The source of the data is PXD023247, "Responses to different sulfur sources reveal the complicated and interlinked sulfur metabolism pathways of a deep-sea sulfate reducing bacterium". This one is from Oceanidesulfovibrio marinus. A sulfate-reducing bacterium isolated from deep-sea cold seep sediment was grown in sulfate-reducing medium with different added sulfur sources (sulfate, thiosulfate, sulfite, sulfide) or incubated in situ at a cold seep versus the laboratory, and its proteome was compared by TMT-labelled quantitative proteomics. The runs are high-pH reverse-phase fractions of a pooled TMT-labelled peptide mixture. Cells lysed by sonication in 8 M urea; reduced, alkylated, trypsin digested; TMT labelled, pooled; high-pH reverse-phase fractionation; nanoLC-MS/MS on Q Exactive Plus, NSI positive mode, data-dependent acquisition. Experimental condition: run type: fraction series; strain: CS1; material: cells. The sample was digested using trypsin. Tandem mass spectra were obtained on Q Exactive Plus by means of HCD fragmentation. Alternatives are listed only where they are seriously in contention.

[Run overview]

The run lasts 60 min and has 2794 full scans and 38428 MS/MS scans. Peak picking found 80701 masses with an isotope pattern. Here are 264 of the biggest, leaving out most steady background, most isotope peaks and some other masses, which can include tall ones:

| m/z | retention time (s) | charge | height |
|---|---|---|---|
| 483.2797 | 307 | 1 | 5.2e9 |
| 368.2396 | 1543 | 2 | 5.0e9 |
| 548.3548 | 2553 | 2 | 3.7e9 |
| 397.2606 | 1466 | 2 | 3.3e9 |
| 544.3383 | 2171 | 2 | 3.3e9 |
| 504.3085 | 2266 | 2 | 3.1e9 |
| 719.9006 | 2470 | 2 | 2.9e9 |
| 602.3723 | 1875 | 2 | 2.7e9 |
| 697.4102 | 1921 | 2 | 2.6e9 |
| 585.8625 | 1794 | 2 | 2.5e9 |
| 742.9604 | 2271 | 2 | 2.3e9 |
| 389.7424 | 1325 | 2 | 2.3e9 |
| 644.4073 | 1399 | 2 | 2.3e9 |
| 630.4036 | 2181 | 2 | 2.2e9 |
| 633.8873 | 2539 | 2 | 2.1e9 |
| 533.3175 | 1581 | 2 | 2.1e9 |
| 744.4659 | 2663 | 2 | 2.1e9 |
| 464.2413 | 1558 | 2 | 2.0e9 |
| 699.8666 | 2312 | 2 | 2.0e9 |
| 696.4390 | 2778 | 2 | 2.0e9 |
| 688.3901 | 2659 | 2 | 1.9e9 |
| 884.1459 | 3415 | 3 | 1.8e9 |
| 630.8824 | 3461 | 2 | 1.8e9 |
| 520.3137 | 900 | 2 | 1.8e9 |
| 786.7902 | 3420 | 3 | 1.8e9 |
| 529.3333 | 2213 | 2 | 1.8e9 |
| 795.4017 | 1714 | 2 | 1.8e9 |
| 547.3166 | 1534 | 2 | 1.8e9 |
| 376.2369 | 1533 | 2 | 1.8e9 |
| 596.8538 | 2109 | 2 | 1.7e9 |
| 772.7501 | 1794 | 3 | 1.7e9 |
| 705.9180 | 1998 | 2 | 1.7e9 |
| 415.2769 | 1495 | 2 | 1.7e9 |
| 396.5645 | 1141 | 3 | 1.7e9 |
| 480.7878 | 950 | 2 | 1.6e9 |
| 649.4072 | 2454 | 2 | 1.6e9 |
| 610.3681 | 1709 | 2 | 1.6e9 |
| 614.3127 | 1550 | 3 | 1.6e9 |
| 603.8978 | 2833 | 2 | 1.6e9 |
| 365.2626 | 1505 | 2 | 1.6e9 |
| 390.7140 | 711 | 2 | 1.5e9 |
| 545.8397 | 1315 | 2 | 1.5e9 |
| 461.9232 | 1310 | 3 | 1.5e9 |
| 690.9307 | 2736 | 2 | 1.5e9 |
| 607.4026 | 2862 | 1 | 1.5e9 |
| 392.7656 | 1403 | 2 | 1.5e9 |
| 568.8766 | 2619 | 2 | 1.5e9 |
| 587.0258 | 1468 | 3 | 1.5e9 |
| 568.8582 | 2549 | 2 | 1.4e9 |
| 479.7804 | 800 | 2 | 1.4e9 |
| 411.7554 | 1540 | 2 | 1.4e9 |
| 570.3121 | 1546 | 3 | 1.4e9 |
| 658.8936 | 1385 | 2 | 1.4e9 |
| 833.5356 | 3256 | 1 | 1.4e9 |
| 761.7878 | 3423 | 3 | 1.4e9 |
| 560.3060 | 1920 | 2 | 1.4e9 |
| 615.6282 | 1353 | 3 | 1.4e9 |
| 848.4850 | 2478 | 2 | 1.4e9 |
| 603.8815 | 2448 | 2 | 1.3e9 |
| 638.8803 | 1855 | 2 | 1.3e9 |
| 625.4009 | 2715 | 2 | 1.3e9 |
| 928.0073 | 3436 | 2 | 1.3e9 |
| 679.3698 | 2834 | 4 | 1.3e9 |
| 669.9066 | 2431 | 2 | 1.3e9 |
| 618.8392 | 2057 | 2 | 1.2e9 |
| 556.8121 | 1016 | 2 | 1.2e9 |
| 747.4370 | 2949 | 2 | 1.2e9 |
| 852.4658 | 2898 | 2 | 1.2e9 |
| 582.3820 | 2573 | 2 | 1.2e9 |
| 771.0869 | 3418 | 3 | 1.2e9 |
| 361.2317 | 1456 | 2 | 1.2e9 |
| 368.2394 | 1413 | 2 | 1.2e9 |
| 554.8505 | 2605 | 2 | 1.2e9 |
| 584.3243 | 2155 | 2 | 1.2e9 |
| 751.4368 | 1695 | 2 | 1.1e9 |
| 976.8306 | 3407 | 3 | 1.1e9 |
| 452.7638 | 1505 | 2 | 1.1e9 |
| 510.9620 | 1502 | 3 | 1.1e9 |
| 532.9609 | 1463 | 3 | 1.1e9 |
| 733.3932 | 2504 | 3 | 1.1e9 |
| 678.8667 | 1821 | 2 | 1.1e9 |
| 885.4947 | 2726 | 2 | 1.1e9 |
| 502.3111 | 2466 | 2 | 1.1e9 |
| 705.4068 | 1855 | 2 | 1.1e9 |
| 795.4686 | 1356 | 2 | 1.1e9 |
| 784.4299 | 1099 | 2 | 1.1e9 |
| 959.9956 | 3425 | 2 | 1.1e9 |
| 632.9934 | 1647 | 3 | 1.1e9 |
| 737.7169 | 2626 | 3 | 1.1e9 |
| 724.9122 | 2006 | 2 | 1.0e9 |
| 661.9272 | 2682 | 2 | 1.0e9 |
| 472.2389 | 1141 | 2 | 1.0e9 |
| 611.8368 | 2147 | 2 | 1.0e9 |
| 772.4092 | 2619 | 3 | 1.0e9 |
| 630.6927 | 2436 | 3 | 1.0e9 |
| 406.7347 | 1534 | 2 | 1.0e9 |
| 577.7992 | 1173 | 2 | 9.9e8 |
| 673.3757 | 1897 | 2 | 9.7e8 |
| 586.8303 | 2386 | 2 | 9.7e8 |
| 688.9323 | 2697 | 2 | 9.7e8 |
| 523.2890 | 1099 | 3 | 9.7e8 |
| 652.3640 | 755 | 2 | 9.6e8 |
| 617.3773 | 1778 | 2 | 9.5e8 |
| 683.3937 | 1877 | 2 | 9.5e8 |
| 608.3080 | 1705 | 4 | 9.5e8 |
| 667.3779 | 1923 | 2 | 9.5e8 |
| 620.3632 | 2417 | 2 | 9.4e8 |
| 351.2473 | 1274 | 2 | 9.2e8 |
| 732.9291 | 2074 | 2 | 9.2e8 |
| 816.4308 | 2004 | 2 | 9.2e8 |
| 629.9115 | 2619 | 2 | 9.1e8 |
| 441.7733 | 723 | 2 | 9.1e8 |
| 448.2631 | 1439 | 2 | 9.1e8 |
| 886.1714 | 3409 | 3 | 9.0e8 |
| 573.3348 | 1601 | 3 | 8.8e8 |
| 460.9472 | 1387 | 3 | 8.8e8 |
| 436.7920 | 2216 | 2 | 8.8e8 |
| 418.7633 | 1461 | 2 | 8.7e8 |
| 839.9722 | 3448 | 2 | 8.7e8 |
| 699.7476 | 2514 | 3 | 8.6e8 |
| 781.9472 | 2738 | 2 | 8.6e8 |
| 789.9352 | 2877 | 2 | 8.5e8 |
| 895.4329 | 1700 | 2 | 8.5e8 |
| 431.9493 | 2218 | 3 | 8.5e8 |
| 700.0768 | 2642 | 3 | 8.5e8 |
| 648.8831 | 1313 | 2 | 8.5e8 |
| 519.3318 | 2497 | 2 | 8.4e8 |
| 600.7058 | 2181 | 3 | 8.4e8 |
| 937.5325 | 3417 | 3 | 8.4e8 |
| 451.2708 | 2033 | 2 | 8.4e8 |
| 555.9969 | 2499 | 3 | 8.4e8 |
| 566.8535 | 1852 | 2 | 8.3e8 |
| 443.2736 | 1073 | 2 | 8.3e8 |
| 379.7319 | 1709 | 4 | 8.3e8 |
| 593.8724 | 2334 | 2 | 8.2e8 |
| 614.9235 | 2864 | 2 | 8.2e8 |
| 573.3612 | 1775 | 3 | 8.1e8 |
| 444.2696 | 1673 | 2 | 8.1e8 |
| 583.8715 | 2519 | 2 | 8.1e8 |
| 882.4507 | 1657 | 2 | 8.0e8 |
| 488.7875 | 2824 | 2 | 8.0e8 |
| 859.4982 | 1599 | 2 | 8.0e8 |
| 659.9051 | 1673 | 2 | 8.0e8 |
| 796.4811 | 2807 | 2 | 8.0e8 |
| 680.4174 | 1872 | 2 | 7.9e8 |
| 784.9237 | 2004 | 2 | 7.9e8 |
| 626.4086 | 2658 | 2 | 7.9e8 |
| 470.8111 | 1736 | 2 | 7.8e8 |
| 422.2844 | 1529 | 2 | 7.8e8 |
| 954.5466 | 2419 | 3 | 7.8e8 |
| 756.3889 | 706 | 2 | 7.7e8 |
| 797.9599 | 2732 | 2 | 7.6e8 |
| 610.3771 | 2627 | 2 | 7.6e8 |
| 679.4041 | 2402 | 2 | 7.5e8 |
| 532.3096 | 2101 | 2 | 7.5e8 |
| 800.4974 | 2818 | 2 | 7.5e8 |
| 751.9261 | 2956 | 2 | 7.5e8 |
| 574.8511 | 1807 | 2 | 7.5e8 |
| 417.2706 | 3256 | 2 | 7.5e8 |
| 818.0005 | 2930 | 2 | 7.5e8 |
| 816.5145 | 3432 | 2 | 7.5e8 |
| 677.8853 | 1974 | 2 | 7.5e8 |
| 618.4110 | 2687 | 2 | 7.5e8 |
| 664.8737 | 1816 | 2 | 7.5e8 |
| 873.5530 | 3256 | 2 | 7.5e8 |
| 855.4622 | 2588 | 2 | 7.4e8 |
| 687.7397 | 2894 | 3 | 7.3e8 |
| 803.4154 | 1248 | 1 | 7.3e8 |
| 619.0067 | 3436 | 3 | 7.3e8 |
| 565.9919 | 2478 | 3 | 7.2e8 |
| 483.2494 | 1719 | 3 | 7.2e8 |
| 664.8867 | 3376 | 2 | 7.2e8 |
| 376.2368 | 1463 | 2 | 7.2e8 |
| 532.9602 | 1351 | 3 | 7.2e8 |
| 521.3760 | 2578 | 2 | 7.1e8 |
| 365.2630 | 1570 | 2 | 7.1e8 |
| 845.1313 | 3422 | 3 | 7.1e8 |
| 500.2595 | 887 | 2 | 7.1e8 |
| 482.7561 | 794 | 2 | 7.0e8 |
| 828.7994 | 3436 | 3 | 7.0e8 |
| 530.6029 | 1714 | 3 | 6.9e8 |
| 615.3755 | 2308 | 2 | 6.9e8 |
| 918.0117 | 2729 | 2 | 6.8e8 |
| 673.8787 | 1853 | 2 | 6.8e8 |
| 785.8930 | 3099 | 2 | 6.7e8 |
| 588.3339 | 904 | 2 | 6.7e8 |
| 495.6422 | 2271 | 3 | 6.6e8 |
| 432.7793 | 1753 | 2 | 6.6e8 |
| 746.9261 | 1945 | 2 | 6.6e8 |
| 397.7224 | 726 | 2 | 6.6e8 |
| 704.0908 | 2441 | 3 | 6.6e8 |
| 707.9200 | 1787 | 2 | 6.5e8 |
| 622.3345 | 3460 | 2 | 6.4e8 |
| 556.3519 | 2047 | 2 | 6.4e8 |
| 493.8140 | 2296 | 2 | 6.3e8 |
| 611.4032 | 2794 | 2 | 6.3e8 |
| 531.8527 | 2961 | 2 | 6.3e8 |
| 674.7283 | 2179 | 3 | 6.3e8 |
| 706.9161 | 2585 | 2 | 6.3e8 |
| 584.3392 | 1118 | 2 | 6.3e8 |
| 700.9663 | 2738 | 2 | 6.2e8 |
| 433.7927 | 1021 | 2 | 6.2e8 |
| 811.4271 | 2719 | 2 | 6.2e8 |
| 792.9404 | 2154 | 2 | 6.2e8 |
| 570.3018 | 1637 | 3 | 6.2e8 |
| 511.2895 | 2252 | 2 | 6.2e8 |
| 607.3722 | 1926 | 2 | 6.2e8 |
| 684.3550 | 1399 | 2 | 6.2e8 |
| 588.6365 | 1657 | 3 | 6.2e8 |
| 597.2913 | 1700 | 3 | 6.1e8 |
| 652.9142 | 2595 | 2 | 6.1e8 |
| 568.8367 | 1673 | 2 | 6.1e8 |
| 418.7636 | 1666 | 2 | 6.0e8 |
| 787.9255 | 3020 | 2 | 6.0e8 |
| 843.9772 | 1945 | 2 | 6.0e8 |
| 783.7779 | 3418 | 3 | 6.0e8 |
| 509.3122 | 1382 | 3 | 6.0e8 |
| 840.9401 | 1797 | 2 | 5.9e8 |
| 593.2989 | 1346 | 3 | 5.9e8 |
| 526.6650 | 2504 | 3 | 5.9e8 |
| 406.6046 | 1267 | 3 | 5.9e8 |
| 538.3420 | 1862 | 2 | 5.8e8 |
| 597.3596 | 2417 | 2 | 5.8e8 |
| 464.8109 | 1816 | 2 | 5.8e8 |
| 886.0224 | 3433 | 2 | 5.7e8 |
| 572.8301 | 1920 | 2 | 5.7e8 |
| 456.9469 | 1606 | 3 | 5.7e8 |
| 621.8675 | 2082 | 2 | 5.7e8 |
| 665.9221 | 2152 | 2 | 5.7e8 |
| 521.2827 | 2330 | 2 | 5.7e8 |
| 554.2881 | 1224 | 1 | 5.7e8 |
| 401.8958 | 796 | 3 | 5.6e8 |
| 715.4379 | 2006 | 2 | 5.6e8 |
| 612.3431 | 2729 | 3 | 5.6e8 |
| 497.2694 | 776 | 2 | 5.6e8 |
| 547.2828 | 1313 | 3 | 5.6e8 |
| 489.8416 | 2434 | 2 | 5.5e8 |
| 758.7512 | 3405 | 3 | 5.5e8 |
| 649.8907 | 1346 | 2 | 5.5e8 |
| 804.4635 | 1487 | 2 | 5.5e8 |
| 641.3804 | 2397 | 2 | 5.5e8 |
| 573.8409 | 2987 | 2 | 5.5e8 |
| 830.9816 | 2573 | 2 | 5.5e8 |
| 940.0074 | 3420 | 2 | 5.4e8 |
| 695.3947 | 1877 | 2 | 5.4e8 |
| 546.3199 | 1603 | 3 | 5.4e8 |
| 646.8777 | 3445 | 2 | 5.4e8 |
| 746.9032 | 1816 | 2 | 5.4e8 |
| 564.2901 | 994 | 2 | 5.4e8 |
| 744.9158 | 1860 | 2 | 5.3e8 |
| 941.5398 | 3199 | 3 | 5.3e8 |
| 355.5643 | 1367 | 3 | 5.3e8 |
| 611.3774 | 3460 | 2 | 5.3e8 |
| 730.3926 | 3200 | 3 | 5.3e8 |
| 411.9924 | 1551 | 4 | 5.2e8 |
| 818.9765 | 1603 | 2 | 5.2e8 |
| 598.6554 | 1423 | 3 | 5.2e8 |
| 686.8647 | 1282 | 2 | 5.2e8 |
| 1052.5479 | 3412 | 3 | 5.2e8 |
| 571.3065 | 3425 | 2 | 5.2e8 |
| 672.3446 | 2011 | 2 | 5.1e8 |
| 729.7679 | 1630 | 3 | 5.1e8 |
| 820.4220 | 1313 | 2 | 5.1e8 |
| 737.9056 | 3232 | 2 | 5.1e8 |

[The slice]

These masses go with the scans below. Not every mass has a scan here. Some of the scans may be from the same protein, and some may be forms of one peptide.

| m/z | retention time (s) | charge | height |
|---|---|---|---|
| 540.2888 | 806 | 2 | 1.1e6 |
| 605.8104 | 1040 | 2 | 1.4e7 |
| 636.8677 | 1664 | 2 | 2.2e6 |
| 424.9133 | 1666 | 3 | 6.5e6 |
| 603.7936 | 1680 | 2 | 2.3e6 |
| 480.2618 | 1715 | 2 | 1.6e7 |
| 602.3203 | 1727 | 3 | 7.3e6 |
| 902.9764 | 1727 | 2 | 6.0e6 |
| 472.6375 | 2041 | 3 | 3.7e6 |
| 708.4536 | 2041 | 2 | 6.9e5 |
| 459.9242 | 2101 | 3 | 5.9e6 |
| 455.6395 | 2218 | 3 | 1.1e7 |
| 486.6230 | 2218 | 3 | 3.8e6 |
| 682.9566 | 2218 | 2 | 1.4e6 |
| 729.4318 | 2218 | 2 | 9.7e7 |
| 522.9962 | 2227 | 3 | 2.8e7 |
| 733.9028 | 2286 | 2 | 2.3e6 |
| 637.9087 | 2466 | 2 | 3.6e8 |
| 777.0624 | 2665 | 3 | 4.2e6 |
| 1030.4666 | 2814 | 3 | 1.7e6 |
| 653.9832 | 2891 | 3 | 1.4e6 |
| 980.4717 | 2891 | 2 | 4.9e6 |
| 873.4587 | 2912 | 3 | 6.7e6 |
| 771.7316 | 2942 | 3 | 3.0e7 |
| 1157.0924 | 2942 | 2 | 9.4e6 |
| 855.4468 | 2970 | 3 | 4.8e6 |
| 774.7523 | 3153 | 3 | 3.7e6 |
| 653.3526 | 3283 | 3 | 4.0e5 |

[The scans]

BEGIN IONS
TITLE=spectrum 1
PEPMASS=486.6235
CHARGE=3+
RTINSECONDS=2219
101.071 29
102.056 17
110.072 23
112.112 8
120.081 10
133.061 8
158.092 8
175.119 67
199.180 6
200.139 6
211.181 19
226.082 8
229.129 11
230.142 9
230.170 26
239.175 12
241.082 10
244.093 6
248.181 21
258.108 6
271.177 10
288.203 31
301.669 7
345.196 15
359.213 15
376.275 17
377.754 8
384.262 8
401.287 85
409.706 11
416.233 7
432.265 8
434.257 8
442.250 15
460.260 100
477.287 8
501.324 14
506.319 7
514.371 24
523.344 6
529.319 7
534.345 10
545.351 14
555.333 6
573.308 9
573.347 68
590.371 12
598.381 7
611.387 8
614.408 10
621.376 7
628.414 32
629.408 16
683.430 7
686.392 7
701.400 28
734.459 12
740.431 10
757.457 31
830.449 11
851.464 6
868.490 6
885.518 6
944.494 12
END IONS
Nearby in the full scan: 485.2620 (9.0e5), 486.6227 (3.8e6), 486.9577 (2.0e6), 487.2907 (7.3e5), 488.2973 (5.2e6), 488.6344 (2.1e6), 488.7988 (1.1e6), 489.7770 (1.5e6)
Putative peptide: (+229.16)-ETLQENILIR
Assignment confidence: firm
Protein: Chaperone protein HtpG (htpG, A0ABX6NKX9)
Identified fragments:
immonium Q 101.071
immonium E 102.056
y1-NH3 158.092
y1 175.119
EN-H2O internal 226.082
whole tag 230.170
EN internal 244.093
QE internal 258.108
y2-NH3 271.177
y2 288.203
b1 359.213
y3-NH3 384.262
y3 401.287
a2 432.265
y7-H2O^2 434.257
b2-H2O 442.250
b2 460.260
y4 514.371
a3 545.351
b3-H2O 555.333
b3 573.347
y5-NH3 611.387
y5 628.414
b4 701.400
y6-NH3 740.431
y6 757.457
b5 830.449
y7-NH3 868.490
y7 885.518
b6 944.494

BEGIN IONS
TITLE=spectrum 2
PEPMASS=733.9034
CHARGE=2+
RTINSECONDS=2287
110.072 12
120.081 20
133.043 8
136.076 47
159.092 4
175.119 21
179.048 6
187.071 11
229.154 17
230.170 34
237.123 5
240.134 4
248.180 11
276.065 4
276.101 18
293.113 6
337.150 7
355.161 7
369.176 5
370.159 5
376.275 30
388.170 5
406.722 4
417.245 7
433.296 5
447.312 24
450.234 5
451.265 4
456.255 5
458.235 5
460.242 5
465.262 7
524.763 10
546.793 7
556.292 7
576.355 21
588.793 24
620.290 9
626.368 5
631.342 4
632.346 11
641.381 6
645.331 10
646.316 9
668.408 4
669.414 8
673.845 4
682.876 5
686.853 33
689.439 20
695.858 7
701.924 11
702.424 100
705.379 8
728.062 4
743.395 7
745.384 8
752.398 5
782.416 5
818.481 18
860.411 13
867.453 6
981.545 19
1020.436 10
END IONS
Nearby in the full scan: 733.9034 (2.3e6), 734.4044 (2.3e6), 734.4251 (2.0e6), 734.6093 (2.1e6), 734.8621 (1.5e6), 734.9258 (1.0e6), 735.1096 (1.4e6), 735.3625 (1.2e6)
Putative peptide: EGVSLYELEAK(+229.16)
Assignment confidence: firm
Protein: IMP cyclohydrolase (DQK91_04830, A0A6P1ZNU9)
Identified fragments:
immonium Y 136.076
b2 187.071
whole tag 230.170
b4-H2O 355.161
y1 376.275
y2 447.312
y3 576.355
y4 689.439
y5 818.481
y6 981.545

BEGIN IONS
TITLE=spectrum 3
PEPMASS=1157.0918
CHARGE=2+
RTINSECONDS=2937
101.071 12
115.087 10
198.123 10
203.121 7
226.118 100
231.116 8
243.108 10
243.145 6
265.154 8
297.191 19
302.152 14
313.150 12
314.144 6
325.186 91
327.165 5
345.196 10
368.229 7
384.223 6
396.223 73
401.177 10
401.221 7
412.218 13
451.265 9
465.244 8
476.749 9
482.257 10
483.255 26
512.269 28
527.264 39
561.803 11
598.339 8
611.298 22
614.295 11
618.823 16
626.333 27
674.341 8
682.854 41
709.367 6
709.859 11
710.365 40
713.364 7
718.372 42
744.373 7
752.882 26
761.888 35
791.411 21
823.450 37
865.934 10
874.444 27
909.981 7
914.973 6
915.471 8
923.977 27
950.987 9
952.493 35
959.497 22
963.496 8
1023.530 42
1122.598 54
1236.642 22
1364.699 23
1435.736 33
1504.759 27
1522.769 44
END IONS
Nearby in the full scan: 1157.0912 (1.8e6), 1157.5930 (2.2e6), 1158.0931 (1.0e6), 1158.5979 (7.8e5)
Putative peptide: (+229.16)-DHEVIEAVNQASPQVAMVF
Assignment confidence: firm
Protein: IMP cyclohydrolase (DQK91_04830, A0A6P1ZNU9)
Identified fragments:
immonium Q 101.071
PQ-CO internal 198.123
MV-CO internal 203.121
PQ internal 226.118
MV internal 231.116
NQ internal 243.108
y2 265.154
VAM internal 302.152
SPQ internal 313.150
NQA internal 314.144
PQV internal 325.186
b1 345.196
PQVA internal 396.223
NQAS internal 401.177
VAMV internal 401.221
SPQV internal 412.218
b2 482.257
PQVAM internal 527.264
b3 611.298
b9^2 618.823
PQVAMV internal 626.333
b10-NH3^2 674.341
b10^2 682.854
b11-H2O^2 709.367
b11-NH3^2 709.859
b4 710.365
b11^2 718.372
b12-H2O^2 752.882
b12^2 761.888
y7 791.411
b5 823.450
b14-NH3^2 865.934
b14^2 874.444
b15-H2O^2 914.973
b15-NH3^2 915.471
b15^2 923.977
b16-NH3^2 950.987
b6 952.493
b16^2 959.497
b7 1023.530
b8 1122.598
b9 1236.642
b10 1364.699
b11 1435.736
b12-H2O 1504.759
b12 1522.769

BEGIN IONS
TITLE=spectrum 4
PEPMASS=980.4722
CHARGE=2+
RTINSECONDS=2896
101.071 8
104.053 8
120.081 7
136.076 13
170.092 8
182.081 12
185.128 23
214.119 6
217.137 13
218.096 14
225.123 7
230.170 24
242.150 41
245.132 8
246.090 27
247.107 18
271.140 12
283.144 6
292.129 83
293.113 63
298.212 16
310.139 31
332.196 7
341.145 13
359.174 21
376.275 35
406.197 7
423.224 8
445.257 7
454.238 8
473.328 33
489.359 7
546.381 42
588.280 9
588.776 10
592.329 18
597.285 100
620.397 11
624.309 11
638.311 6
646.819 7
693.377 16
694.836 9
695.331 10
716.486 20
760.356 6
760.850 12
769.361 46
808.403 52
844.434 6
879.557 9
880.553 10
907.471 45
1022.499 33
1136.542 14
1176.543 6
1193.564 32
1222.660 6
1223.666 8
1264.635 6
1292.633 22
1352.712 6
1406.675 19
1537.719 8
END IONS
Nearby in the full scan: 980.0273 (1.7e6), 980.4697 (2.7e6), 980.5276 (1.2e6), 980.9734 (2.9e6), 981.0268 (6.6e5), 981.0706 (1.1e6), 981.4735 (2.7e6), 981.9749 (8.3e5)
Putative peptide: (+229.16)-TNFTDVDNGVNMLQY
Assignment confidence: firm
Protein: IMP cyclohydrolase (DQK91_04830, A0A6P1ZNU9)
Identified fragments:
immonium Q 101.071
immonium M 104.053
immonium F 120.081
immonium Y 136.076
y1 182.081
whole tag 230.170
NGV internal 271.140
y2-H2O 292.129
y2-NH3 293.113
y2 310.139
NML internal 359.174
y3-NH3 406.197
y3 423.224
b2 445.257
b3 592.329
b4 693.377
b5 808.403
b6 907.471
b7 1022.499
b8 1136.542
b9-NH3 1176.543
b9 1193.564
a10 1264.635
b10 1292.633
b11 1406.675
b12 1537.719

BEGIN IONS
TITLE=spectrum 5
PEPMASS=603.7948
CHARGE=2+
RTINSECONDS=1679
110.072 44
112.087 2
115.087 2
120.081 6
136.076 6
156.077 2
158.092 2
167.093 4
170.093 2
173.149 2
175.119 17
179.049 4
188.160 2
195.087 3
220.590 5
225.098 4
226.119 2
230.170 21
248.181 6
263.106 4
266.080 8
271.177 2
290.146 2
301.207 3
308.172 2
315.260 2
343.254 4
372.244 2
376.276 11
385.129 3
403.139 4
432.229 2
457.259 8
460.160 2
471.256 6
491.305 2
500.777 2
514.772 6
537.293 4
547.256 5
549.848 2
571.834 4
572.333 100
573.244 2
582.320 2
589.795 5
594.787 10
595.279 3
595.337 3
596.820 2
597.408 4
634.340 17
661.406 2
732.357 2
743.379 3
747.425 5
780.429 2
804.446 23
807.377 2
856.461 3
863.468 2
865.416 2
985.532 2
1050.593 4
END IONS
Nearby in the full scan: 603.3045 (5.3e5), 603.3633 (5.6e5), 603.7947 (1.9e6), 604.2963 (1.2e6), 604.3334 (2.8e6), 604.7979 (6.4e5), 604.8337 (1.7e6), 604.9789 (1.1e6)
Putative peptide: (+229.16)-AAFDLGHSC(+57.02)
Assignment confidence: firm
Protein: Cysteine hydrolase (DQK91_21775, A0A6P1Z9Q9)
Identified fragments:
immonium H 110.072
immonium F 120.081
y1 179.049
whole tag 230.170
y2 266.080
b1 301.207
LGH internal 308.172
b2 372.244
y3-H2O 385.129
y3 403.139
y4 460.160
b7^2 471.256
b8^2 514.772
y5 573.244
precursor-H2O^2 594.787
precursor-NH3^2 595.279
b4 634.340
b5 747.425
b6 804.446

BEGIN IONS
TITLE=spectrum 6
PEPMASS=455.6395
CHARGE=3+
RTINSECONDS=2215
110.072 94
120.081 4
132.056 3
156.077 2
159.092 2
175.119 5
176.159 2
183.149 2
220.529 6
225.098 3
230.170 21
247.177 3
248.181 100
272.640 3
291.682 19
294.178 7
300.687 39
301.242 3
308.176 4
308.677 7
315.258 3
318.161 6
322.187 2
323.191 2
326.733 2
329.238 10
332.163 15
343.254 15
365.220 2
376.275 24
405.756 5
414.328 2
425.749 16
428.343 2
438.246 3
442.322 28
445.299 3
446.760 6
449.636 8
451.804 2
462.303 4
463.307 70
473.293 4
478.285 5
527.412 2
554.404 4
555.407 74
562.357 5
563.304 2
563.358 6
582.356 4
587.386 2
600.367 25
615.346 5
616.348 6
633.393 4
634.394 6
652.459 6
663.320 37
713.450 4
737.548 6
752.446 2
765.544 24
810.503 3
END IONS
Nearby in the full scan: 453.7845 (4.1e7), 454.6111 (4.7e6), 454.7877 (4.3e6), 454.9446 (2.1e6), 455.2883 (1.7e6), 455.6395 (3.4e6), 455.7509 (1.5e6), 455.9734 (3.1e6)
Putative peptide: (+229.16)-VLLPLHSK(+229.16)
Assignment confidence: firm
Protein: Cysteine hydrolase (DQK91_21775, A0A6P1Z9Q9)
Identified fragments:
immonium H 110.072
HS internal 225.098
whole tag 230.170
y3-H2O^2 291.682
y3^2 300.687
a1 301.242
b1 329.238
y1 376.275
y5^2 405.756
a2 414.328
b2 442.322
y2-H2O 445.299
precursor-H2O^3 449.636
b6^2 451.804
y2 463.307
a3 527.412
b3 555.407
y3-H2O 582.356
y3 600.367
b4 652.459
y4 713.450
a5 737.548
b5 765.544
y5 810.503

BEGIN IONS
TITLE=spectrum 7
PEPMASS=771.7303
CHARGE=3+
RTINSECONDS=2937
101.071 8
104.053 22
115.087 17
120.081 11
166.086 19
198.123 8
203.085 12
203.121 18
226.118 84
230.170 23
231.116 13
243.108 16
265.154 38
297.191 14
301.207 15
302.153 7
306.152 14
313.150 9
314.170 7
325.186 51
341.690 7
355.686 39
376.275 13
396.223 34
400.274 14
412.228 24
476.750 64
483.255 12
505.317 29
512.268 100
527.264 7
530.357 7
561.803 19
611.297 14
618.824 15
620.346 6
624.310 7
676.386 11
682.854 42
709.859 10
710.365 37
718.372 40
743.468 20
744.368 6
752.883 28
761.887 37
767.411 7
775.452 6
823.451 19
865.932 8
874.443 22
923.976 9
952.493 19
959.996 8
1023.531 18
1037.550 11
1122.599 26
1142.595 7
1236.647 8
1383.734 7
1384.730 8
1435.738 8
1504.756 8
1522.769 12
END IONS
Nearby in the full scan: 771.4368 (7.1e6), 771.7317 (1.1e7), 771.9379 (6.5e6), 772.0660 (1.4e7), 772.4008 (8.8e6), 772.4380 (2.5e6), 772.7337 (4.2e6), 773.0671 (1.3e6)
Same neutral mass as scan 3, in a different charge state and at about the same time. Shared peaks include that scan's b10^2, b11, b11^2, b12, b12^2, b14^2, b15^2 and y2.
Putative peptide: (+229.16)-DHEVIEAVNQASPQVAMVF
Assignment confidence: firm
Protein: IMP cyclohydrolase (DQK91_04830, A0A6P1ZNU9)
Identified fragments:
immonium Q 101.071
immonium M 104.053
immonium F 120.081
y1 166.086
PQ-CO internal 198.123
AM internal 203.085
MV-CO internal 203.121
PQ internal 226.118
whole tag 230.170
MV internal 231.116
NQ internal 243.108
y2 265.154
VAM internal 302.153
b3^2 306.152
SPQ internal 313.150
IEA internal 314.170
PQV internal 325.186
b4^2 355.686
PQVA internal 396.223
b5^2 412.228
b6^2 476.750
b7^2 512.268
PQVAM internal 527.264
b8^2 561.803
b3 611.297
b9^2 618.824
b10^2 682.854
b11-NH3^2 709.859
b4 710.365
b11^2 718.372
b12-H2O^2 752.883
b12^2 761.887
b5 823.451
b14-NH3^2 865.932
b14^2 874.443
b15^2 923.976
b6 952.493
b7 1023.531
b8 1122.599
b9 1236.647
b11 1435.738
b12-H2O 1504.756
b12 1522.769

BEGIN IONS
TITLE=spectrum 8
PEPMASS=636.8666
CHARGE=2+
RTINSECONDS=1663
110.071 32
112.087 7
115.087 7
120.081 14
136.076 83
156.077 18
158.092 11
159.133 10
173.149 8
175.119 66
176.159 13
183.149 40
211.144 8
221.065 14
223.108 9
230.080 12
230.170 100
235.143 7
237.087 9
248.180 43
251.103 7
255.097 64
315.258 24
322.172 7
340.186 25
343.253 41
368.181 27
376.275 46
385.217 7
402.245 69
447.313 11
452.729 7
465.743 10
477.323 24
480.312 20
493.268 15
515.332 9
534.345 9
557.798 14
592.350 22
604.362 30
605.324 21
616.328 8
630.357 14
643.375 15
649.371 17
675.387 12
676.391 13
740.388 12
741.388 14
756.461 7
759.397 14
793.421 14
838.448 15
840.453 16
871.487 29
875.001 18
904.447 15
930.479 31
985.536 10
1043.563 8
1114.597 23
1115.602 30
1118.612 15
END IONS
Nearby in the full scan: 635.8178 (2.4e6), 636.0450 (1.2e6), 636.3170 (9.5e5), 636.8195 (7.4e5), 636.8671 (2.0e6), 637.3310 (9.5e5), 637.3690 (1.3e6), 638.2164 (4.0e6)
Putative peptide: (+229.16)-LHYIDNLR
Assignment confidence: firm
Protein: Acyltransferase (DQK91_09550, A0A6P1ZGK1)
Identified fragments:
immonium H 110.071
immonium R-NH3 112.087
immonium Y 136.076
y1-NH3 158.092
y1 175.119
whole tag 230.170
a1 315.258
b1 343.253
y3-NH3 385.217
y3 402.245
y7^2 465.743
b2 480.312
b6^2 493.268
y5 630.357
b3 643.375
b4 756.461
y6 793.421
b5 871.487
y7 930.479
b6 985.536

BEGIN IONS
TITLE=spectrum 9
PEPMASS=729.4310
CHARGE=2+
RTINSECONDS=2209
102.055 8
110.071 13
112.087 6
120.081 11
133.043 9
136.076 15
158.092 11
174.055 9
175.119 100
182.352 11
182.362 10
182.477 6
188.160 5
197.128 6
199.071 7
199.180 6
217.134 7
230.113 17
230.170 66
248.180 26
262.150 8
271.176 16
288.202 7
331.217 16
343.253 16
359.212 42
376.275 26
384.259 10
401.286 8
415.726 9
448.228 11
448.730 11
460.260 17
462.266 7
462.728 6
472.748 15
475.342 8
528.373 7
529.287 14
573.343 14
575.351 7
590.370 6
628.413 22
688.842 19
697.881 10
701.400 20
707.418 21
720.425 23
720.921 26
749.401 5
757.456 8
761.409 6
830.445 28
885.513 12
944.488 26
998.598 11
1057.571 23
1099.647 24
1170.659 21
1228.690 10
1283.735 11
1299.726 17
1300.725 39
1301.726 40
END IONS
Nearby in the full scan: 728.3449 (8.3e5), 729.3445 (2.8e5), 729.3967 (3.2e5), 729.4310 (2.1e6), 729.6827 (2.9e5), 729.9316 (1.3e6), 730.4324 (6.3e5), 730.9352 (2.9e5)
Same neutral mass as scan 1, at another charge and at about the same time. Recurring here: that scan's b5, b6, y1, y2, y3, y5, y6 and y7.
Putative peptide: (+229.16)-ETLQENILIR
Assignment confidence: firm
Protein: Chaperone protein HtpG (htpG, A0ABX6NKX9)
Identified fragments:
immonium E 102.055
immonium R-NH3 112.087
y1-NH3 158.092
y1 175.119
whole tag 230.170
y2-NH3 271.176
y2 288.202
a1 331.217
b1 359.212
y3-NH3 384.259
y3 401.286
b2 460.260
b3 573.343
y5 628.413
b4 701.400
precursor-H2O^2 720.425
precursor-NH3^2 720.921
y6 757.456
b5 830.445
y7 885.513
b6 944.488
y8 998.598
b7 1057.571
y9 1099.647
b8 1170.659
b9 1283.735

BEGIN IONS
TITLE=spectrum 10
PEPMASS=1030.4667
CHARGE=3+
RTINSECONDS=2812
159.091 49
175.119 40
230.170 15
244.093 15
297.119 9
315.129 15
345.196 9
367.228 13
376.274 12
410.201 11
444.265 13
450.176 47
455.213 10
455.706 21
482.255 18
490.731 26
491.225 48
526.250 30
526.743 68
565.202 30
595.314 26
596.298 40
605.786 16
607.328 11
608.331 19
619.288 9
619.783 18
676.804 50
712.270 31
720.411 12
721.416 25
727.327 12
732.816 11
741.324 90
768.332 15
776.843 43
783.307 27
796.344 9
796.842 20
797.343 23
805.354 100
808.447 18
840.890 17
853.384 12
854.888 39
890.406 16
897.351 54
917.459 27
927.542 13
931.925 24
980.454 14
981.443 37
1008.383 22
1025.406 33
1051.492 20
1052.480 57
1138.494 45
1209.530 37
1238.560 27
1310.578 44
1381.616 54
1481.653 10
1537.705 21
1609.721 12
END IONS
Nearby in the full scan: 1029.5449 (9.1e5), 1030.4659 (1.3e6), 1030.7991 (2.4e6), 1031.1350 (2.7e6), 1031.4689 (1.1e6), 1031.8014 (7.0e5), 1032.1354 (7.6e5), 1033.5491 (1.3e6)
Putative peptide: (+229.16)-HN(+0.98)NPC(+57.02)GAAWNEAGVATALQNAFDC(+57.02)DR
Assignment confidence: good
Alternatives: (+229.16)-HNN(+0.98)PC(+57.02)GAAWNEAGVATALQNAFDC(+57.02)DR [speculative]
The peaks do not settle the modification site.
Protein: IMP cyclohydrolase (DQK91_04830, A0A6P1ZNU9)
Identified fragments (best match):
immonium W 159.091
y1 175.119
whole tag 230.170
NE internal 244.093
NEA-H2O internal 297.119
NEA internal 315.129
b1 367.228
y3 450.176
b6^2 455.706
b2 482.255
b7^2 491.225
b8^2 526.743
y4 565.202
b3 596.298
b9^2 619.783
b10^2 676.804
y5 712.270
b11-NH3^2 732.816
b11^2 741.324
b12-NH3^2 768.332
b12^2 776.843
y6 783.307
b13-H2O^2 796.344
b13-NH3^2 796.842
b13-NH3^2 iso1 797.343
b13^2 805.354
b5 853.384
b14^2 854.888
b15^2 890.406
y7 897.351
b16-H2O^2 931.925
b7 981.443
y8-NH3 1008.383
y8 1025.406
b8 1052.480
y9 1138.494
y10 1209.530
b9 1238.560
y11 1310.578
y12 1381.616
b11 1481.653
y14 1537.705

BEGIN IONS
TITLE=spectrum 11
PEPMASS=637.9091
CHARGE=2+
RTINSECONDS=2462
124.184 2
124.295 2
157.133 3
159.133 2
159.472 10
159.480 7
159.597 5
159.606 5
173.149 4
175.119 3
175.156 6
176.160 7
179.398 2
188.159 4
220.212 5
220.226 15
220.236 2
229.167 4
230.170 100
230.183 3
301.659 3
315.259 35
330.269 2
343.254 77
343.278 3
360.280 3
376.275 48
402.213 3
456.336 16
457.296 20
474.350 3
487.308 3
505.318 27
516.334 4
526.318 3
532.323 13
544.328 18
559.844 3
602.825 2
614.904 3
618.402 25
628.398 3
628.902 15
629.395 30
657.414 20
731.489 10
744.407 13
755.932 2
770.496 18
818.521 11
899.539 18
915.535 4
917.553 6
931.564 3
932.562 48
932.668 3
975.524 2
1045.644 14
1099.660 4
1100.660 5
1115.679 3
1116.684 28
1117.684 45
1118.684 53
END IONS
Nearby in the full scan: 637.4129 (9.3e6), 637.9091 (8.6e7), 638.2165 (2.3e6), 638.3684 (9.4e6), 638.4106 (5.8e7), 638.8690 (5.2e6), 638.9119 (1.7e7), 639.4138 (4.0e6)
Putative peptide: (+229.16)-INSLLEK(+229.16)
Assignment confidence: firm
Protein: Chaperone protein HtpG (htpG, A0ABX6NKX9)
Identified fragments:
whole tag 230.170
a1 315.259
b1 343.254
y1 376.275
b2 457.296
y2-H2O 487.308
y2 505.318
a3 516.334
b3-H2O 526.318
b3 544.328
y3 618.402
precursor-H2O^2 628.902
precursor-NH3^2 629.395
b4 657.414
y4 731.489
b5 770.496
y5 818.521
b6 899.539
y6-NH3 915.535
y6 932.562

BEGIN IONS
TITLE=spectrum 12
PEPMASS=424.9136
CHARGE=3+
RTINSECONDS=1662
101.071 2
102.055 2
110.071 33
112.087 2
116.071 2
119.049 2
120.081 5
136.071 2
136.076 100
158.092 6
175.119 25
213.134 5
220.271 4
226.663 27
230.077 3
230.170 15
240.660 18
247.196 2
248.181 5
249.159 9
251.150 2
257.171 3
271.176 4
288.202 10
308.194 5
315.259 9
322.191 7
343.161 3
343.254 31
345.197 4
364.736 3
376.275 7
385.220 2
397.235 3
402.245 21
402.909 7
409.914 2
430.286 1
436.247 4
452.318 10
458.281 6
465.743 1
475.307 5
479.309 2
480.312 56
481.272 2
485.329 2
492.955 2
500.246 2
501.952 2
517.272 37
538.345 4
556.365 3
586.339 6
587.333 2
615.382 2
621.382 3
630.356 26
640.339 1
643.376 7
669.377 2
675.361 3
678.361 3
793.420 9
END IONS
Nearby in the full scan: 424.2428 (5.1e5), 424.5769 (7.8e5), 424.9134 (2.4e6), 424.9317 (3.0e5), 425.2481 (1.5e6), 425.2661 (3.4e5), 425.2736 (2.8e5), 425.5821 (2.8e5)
The same neutral mass as scan 8, at another charge and at about the same time. Recurring here: that scan's b1, b2, b3, y1, y3, y5, y6 and y7^2.
Putative peptide: (+229.16)-LHYIDNLR
Assignment confidence: firm
Protein: Acyltransferase (DQK91_09550, A0A6P1ZGK1)
Identified fragments:
immonium H 110.071
immonium R-NH3 112.087
immonium Y 136.076
y1-NH3 158.092
y1 175.119
DN internal 230.077
whole tag 230.170
b2^2 240.660
y2-NH3 271.176
y2 288.202
a1 315.259
b3^2 322.191
IDN internal 343.161
b1 343.254
y3-NH3 385.220
y3 402.245
b5^2 436.247
a2 452.318
y7^2 465.743
b2 480.312
y4-NH3 500.246
y4 517.272
a3 615.382
y5 630.356
b3 643.376
y6 793.420

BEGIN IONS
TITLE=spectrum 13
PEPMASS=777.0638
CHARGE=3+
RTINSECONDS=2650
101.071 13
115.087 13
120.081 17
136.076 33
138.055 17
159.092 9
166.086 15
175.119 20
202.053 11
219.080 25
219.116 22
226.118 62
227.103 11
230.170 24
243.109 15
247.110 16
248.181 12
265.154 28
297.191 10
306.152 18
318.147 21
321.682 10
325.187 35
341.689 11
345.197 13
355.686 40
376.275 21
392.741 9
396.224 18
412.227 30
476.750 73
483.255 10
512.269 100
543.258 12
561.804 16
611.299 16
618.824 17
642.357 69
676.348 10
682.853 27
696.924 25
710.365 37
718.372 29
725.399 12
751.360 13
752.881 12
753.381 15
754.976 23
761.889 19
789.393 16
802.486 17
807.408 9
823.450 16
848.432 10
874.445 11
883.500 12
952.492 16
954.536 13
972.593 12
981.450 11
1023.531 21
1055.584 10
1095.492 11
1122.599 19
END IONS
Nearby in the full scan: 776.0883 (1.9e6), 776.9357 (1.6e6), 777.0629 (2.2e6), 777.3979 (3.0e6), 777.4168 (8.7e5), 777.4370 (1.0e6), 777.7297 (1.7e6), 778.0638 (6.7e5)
Relative to scan 7, this peptide measures about 16.00 Da heavier. Recurring here: scan 7's b8, b8^2, b9^2, b10^2, b11^2, b12^2, y1 and y2.
Putative peptide: (+229.16)-DHEVIEAVNQASP(+15.99)QVAMVF
Assignment confidence: good
Alternatives: (+229.16)-DHEVIEAVNQASPQVAM(+15.99)VF [speculative]
The peaks do not settle the modification site.
Protein: IMP cyclohydrolase (DQK91_04830, A0A6P1ZNU9)
Identified fragments (best match):
immonium Q 101.071
immonium F 120.081
y1 166.086
whole tag 230.170
NQ internal 243.109
y2 265.154
b3^2 306.152
b1 345.197
b4^2 355.686
b5^2 412.227
b6^2 476.750
b7^2 512.269
P(+15.99)QVAM internal 543.258
b8^2 561.804
b3 611.299
b9^2 618.824
b10^2 682.853
b4 710.365
b11^2 718.372
b12-H2O^2 752.881
b12-NH3^2 753.381
b12^2 761.889
y7 807.408
b5 823.450
b6 952.492
b7 1023.531
b8 1122.599

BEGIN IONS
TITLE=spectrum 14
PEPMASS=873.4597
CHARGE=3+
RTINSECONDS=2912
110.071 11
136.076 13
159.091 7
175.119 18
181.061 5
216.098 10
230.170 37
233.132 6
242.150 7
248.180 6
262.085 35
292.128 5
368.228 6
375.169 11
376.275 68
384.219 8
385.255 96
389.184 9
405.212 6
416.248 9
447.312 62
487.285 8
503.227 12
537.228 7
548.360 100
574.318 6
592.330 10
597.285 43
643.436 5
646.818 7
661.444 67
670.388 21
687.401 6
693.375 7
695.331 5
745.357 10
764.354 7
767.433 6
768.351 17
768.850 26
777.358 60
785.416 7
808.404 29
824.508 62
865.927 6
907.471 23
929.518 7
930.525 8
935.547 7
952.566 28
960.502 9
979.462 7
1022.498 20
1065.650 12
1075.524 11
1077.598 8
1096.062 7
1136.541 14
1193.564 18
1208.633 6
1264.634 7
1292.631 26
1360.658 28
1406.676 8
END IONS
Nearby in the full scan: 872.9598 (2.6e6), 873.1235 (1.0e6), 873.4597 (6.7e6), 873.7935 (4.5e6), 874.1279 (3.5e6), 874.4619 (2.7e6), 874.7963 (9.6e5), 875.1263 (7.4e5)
Against scan 4, this peptide measures about 658.43 Da heavier. Recurring here: scan 4's b4, b5, b6, b7, b8, b9, b10 and b11.
Putative peptide: (+229.16)-TNFTDVDNGVNM(+15.99)LQYLTAK(+229.16)
Assignment confidence: firm
Protein: IMP cyclohydrolase (DQK91_04830, A0A6P1ZNU9)
Identified fragments:
immonium Y 136.076
whole tag 230.170
LQ internal 242.150
NM(+15.99) internal 262.085
QY internal 292.128
NM(+15.99)L internal 375.169
y1 376.275
M(+15.99)LQ internal 389.184
LQY internal 405.212
y2 447.312
NM(+15.99)LQ internal 503.227
y3 548.360
b3-H2O 574.318
b3 592.330
y4-H2O 643.436
y4 661.444
b4 693.375
b5 808.404
y5 824.508
b6 907.471
y6-NH3 935.547
y6 952.566
b7 1022.498
y7 1065.650
b8 1136.541
b9 1193.564
a10 1264.634
b10 1292.631
b11 1406.676

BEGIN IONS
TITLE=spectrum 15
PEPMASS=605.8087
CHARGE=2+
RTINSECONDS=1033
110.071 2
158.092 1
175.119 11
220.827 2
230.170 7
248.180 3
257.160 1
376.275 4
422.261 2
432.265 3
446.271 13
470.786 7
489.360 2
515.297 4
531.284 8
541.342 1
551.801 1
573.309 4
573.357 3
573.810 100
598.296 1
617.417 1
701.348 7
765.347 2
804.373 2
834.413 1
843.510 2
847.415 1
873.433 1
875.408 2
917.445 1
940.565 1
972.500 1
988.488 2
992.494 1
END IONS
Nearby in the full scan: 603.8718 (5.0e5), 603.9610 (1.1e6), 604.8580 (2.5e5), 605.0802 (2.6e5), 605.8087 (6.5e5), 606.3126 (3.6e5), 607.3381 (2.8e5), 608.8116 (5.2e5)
Putative peptide: (+229.16)-M(+15.99)C(+57.02)IDATVR
Assignment confidence: tentative
Protein: Cysteine hydrolase (DQK91_21775, A0A6P1Z9Q9), if the peptide is right
Identified fragments:
y1-NH3 158.092
y1 175.119
whole tag 230.170
y2-NH3 257.160
y4 446.271
precursor-CH4SO^2 573.810
b4-CH4SO 701.348
b4 765.347
y7 834.413
b6-CH4SO 873.433
b7-CH4SO 972.500

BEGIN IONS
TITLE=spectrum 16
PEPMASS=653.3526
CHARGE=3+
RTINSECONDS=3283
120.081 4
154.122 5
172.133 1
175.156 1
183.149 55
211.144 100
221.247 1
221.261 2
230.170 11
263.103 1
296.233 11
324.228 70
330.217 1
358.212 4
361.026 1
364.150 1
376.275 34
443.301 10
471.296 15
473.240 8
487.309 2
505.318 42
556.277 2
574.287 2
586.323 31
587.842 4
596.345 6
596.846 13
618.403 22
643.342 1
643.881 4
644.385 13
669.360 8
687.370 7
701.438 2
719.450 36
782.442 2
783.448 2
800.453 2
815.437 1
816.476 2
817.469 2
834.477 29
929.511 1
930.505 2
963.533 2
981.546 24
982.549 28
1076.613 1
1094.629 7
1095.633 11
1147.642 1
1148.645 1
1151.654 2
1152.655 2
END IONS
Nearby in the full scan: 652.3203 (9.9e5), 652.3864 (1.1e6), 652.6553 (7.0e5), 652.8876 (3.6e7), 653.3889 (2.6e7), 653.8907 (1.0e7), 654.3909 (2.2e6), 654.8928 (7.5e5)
Putative peptide: (+229.16)-AEADVESVLEAAQGLAR
Assignment confidence: tentative
Protein: UPF0280 family protein (E8L03_00010, A0ABX6NKJ2), if the peptide is right
Identified fragments:
whole tag 230.170
y7-NH3 669.360
y8 815.437

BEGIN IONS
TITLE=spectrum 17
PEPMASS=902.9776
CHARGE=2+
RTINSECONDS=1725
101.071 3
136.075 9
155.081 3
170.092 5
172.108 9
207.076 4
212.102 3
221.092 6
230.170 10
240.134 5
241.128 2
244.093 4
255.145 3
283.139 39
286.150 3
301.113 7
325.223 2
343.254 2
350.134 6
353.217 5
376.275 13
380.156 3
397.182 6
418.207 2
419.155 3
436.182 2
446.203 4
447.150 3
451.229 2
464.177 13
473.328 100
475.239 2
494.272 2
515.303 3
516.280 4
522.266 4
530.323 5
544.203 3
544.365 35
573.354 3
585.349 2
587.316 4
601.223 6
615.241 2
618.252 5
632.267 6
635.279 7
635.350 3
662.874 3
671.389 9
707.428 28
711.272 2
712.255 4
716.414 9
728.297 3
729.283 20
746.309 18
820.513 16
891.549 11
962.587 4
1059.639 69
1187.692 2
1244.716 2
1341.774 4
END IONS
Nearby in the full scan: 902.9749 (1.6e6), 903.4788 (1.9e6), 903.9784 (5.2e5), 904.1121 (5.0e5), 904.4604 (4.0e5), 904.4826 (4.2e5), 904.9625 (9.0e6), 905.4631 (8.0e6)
Putative peptide: YGENPGQPAALYAPK(+229.16)
Assignment confidence: firm
Protein: IMP cyclohydrolase (DQK91_04830, A0A6P1ZNU9)
Identified fragments:
immonium Q 101.071
immonium Y 136.075
PG internal 155.081
NP internal 212.102
b2 221.092
whole tag 230.170
PAA internal 240.134
EN internal 244.093
PGQ internal 283.139
GEN internal 301.113
b3 350.134
PAAL internal 353.217
y1 376.275
NPGQ internal 397.182
a4 436.182
b4-NH3 447.150
PGQPA internal 451.229
b4 464.177
y2 473.328
PAALY internal 516.280
PGQPAA internal 522.266
y8^2 530.323
b5-NH3 544.203
y3 544.365
PAALYA internal 587.316
b6-NH3 601.223
b6 618.252
y11-NH3^2 662.874
y11^2 671.389
y4 707.428
b7-H2O 728.297
b7-NH3 729.283
b7 746.309
y5 820.513
y6 891.549
y7 962.587
y8 1059.639
y9 1187.692
y10 1244.716
y11 1341.774

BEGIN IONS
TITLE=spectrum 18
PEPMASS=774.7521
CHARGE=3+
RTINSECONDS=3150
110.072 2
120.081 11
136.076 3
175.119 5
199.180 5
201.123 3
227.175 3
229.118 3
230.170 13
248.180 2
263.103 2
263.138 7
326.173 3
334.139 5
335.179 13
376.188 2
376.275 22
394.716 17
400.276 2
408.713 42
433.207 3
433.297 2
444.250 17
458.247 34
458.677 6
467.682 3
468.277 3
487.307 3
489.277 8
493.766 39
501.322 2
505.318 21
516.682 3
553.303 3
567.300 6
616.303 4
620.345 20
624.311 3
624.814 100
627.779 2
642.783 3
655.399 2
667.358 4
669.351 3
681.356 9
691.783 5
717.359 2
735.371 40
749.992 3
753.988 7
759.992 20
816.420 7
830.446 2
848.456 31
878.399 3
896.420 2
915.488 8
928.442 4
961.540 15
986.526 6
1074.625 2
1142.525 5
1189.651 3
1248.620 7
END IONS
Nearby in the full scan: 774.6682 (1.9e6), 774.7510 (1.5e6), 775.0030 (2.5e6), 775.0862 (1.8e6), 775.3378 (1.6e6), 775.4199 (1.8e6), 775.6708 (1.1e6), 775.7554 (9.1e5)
Putative peptide: (+229.16)-THSNFVAFDILLDDEK(+229.16)
Assignment confidence: firm
Protein: Chaperone protein HtpG (htpG, A0ABX6NKX9)
Identified fragments:
immonium H 110.072
immonium F 120.081
IL-CO internal 199.180
DI-CO internal 201.123
IL internal 227.175
DI internal 229.118
whole tag 230.170
FD internal 263.103
b4-H2O^2 326.173
AFD internal 334.139
b4^2 335.179
FDI internal 376.188
y1 376.275
b5^2 408.713
VAFD internal 433.207
b6^2 458.247
b2 468.277
y2-H2O 487.307
b7^2 493.766
y2 505.318
b8^2 567.300
b9-NH3^2 616.303
y3 620.345
b9^2 624.814
b4 669.351
b10^2 681.356
y4-H2O 717.359
y4 735.371
b5 816.420
y5-H2O 830.446
y5 848.456
b6 915.488
y6 961.540
b7 986.526
y7 1074.625
y8 1189.651
b9 1248.620

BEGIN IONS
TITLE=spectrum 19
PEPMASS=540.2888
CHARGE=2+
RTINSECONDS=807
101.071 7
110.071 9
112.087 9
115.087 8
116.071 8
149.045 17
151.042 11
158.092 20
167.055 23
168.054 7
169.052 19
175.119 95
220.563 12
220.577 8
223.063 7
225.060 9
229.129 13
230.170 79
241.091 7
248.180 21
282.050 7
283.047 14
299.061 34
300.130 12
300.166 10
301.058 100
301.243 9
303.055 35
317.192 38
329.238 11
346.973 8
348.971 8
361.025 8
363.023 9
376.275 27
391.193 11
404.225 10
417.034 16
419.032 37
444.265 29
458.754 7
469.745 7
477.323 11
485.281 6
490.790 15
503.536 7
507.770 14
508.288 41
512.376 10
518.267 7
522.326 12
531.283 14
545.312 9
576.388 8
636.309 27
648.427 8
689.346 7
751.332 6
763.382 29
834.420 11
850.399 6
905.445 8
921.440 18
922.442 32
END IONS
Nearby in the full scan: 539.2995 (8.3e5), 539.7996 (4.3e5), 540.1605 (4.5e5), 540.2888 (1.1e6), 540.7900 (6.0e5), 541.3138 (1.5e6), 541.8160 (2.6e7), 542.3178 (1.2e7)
Putative peptide: (+229.16)-VDTW(+31.99)AAR
Assignment confidence: good
Protein: Phage shock protein PspA (pspA, A0ABX6NHK4)
Identified fragments:
immonium R-NH3 112.087
y1-NH3 158.092
y1 175.119
y2-NH3 229.129
whole tag 230.170
y3-NH3 300.166
a1 301.243
y3 317.192
b1 329.238
b2 444.265
precursor-H2O^2 531.283
b3 545.312
y5 636.309
y6 751.332
b4 763.382
b5 834.420

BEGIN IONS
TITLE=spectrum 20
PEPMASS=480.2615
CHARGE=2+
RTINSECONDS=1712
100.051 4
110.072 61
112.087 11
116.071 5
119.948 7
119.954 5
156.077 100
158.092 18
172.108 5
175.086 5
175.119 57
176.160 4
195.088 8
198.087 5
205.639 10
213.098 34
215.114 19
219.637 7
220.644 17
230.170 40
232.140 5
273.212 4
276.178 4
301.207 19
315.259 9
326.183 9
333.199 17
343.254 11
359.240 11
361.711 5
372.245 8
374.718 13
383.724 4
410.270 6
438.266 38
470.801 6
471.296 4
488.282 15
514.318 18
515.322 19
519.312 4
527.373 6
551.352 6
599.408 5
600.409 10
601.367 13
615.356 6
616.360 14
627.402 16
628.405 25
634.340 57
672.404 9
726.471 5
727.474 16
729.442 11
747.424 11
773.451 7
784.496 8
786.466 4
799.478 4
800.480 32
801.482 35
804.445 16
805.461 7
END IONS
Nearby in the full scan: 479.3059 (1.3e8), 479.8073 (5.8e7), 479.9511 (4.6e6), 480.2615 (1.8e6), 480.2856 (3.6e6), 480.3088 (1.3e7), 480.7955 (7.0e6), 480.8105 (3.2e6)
Compared with scan 5, this peptide measures about 247.07 Da lighter. The peaks in common include scan 5's b1, b2, b4, b5 and b6. Moved by the same mass: scan 5's y3 to 156.077 (y1 here), y4 to 213.098 (y2 here), y5 to 326.183 (y3 here).
Putative peptide: (+229.16)-AAFDLGH
Assignment confidence: firm
Protein: Cysteine hydrolase (DQK91_21775, A0A6P1Z9Q9)
Identified fragments:
immonium H 110.072
y1 156.077
y2-H2O 195.088
y2 213.098
whole tag 230.170
a1 273.212
b1 301.207
y3 326.183
b2 372.245
b3 519.312
b4 634.340
b5 747.424
b6 804.445

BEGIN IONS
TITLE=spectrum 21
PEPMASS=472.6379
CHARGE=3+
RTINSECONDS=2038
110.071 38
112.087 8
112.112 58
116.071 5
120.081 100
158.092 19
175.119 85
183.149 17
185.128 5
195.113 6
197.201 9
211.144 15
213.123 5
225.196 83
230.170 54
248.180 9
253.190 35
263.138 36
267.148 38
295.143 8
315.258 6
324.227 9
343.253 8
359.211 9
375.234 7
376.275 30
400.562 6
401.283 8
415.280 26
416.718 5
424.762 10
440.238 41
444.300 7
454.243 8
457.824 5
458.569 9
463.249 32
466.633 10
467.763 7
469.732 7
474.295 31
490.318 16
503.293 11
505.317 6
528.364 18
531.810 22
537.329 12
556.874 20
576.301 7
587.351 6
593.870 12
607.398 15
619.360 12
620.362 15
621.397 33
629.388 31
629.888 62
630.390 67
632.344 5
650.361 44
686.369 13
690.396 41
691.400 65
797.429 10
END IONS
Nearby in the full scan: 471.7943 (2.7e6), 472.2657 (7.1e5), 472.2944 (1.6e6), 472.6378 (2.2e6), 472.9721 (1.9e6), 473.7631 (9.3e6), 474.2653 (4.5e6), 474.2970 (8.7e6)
Putative peptide: (+229.16)-IK(+229.16)EILGER
Assignment confidence: firm
Protein: Chaperone protein HtpG (htpG, A0ABX6NKX9)
Identified fragments:
immonium R-NH3 112.087
y1-NH3 158.092
y1 175.119
whole tag 230.170
a1 315.258
b1 343.253
b3^2 415.280
precursor-H2O^3 466.633
b5^2 528.364
y7^2 537.329
b6^2 556.874
y5 587.351
b7^2 621.397

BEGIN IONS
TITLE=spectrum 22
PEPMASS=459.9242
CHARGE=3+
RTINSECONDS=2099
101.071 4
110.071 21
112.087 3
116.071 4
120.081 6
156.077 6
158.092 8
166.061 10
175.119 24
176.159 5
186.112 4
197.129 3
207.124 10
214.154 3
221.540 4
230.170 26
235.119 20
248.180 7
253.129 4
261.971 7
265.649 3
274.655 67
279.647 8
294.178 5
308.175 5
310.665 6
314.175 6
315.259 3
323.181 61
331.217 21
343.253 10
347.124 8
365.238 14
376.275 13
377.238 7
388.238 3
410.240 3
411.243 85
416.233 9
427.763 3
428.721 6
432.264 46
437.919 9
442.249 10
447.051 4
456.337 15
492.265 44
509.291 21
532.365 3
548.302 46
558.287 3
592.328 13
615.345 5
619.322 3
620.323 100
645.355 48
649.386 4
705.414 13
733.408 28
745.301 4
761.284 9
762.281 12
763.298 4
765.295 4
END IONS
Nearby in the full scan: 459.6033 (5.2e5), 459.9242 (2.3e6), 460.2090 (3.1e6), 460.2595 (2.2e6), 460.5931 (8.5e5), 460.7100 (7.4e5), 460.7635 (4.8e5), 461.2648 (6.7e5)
Putative peptide: unidentified

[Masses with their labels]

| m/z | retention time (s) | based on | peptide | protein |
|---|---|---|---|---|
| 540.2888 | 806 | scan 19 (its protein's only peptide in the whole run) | (+229.16)-VDTW(+31.99)AAR | pspA (rests on one peptide) |
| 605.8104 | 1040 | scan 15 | (+229.16)-M(+15.99)C(+57.02)IDATVR (uncertain) | Cysteine hydrolase (A0A6P1Z9Q9), if the peptide is right |
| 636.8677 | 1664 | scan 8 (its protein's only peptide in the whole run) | (+229.16)-LHYIDNLR | Acyltransferase (A0A6P1ZGK1) (rests on one peptide) |
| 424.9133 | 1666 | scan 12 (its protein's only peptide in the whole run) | (+229.16)-LHYIDNLR | Acyltransferase (A0A6P1ZGK1) (rests on one peptide) |
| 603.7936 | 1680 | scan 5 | (+229.16)-AAFDLGHSC(+57.02) | Cysteine hydrolase (A0A6P1Z9Q9) |
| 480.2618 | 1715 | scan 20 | (+229.16)-AAFDLGH | Cysteine hydrolase (A0A6P1Z9Q9) |
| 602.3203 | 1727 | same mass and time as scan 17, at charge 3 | YGENPGQPAALYAPK(+229.16) | IMP cyclohydrolase (A0A6P1ZNU9) |
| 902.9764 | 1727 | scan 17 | YGENPGQPAALYAPK(+229.16) | IMP cyclohydrolase (A0A6P1ZNU9) |
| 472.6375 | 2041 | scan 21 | (+229.16)-IK(+229.16)EILGER | htpG |
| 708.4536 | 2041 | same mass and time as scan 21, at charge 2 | (+229.16)-IK(+229.16)EILGER | htpG |
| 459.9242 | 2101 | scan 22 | unlabelled | - |
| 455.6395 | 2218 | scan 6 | (+229.16)-VLLPLHSK(+229.16) | Cysteine hydrolase (A0A6P1Z9Q9) |
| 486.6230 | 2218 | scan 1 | (+229.16)-ETLQENILIR | htpG |
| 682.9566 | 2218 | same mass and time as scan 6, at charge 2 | (+229.16)-VLLPLHSK(+229.16) | Cysteine hydrolase (A0A6P1Z9Q9) |
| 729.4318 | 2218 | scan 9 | (+229.16)-ETLQENILIR | htpG |
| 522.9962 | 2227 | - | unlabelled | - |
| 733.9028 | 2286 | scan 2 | EGVSLYELEAK(+229.16) | IMP cyclohydrolase (A0A6P1ZNU9) |
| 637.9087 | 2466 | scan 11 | (+229.16)-INSLLEK(+229.16) | htpG |
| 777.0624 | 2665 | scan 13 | (+229.16)-DHEVIEAVNQASP(+15.99)QVAMVF (site uncertain) | IMP cyclohydrolase (A0A6P1ZNU9) |
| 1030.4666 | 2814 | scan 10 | (+229.16)-HN(+0.98)NPC(+57.02)GAAWNEAGVATALQNAFDC(+57.02)DR (site uncertain) | IMP cyclohydrolase (A0A6P1ZNU9) |
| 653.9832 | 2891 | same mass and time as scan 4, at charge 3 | (+229.16)-TNFTDVDNGVNMLQY | IMP cyclohydrolase (A0A6P1ZNU9) |
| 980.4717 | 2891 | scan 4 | (+229.16)-TNFTDVDNGVNMLQY | IMP cyclohydrolase (A0A6P1ZNU9) |
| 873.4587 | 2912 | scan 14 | (+229.16)-TNFTDVDNGVNM(+15.99)LQYLTAK(+229.16) | IMP cyclohydrolase (A0A6P1ZNU9) |
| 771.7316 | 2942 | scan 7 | (+229.16)-DHEVIEAVNQASPQVAMVF | IMP cyclohydrolase (A0A6P1ZNU9) |
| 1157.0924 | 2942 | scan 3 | (+229.16)-DHEVIEAVNQASPQVAMVF | IMP cyclohydrolase (A0A6P1ZNU9) |
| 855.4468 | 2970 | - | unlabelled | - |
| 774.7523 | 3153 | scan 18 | (+229.16)-THSNFVAFDILLDDEK(+229.16) | htpG |
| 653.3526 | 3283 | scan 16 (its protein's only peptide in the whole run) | (+229.16)-AEADVESVLEAAQGLAR (uncertain) | UPF0280 family protein (A0ABX6NKJ2), if the peptide is right (rests on one peptide) |

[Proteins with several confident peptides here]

- Scans 1, 9, 11, 18 and 21: 4 peptides of Chaperone protein HtpG (htpG, A0ABX6NKX9). These scans cover residues 212-227, 338-347, 523-530 and 629-635 of its 646 residues.
- Scans 2, 3, 4, 7, 10, 13, 14 and 17: 6 peptides of IMP cyclohydrolase (DQK91_04830, A0A6P1ZNU9). These scans cover residues 47-61, 100-118, 126-151, 328-338 and 400-418 of its 426 residues.
- Scans 5, 6 and 20: 3 peptides of Cysteine hydrolase (DQK91_21775, A0A6P1Z9Q9). These scans cover residues 103-110 and 129-137 of its 186 residues. Scan 15 may belong here too.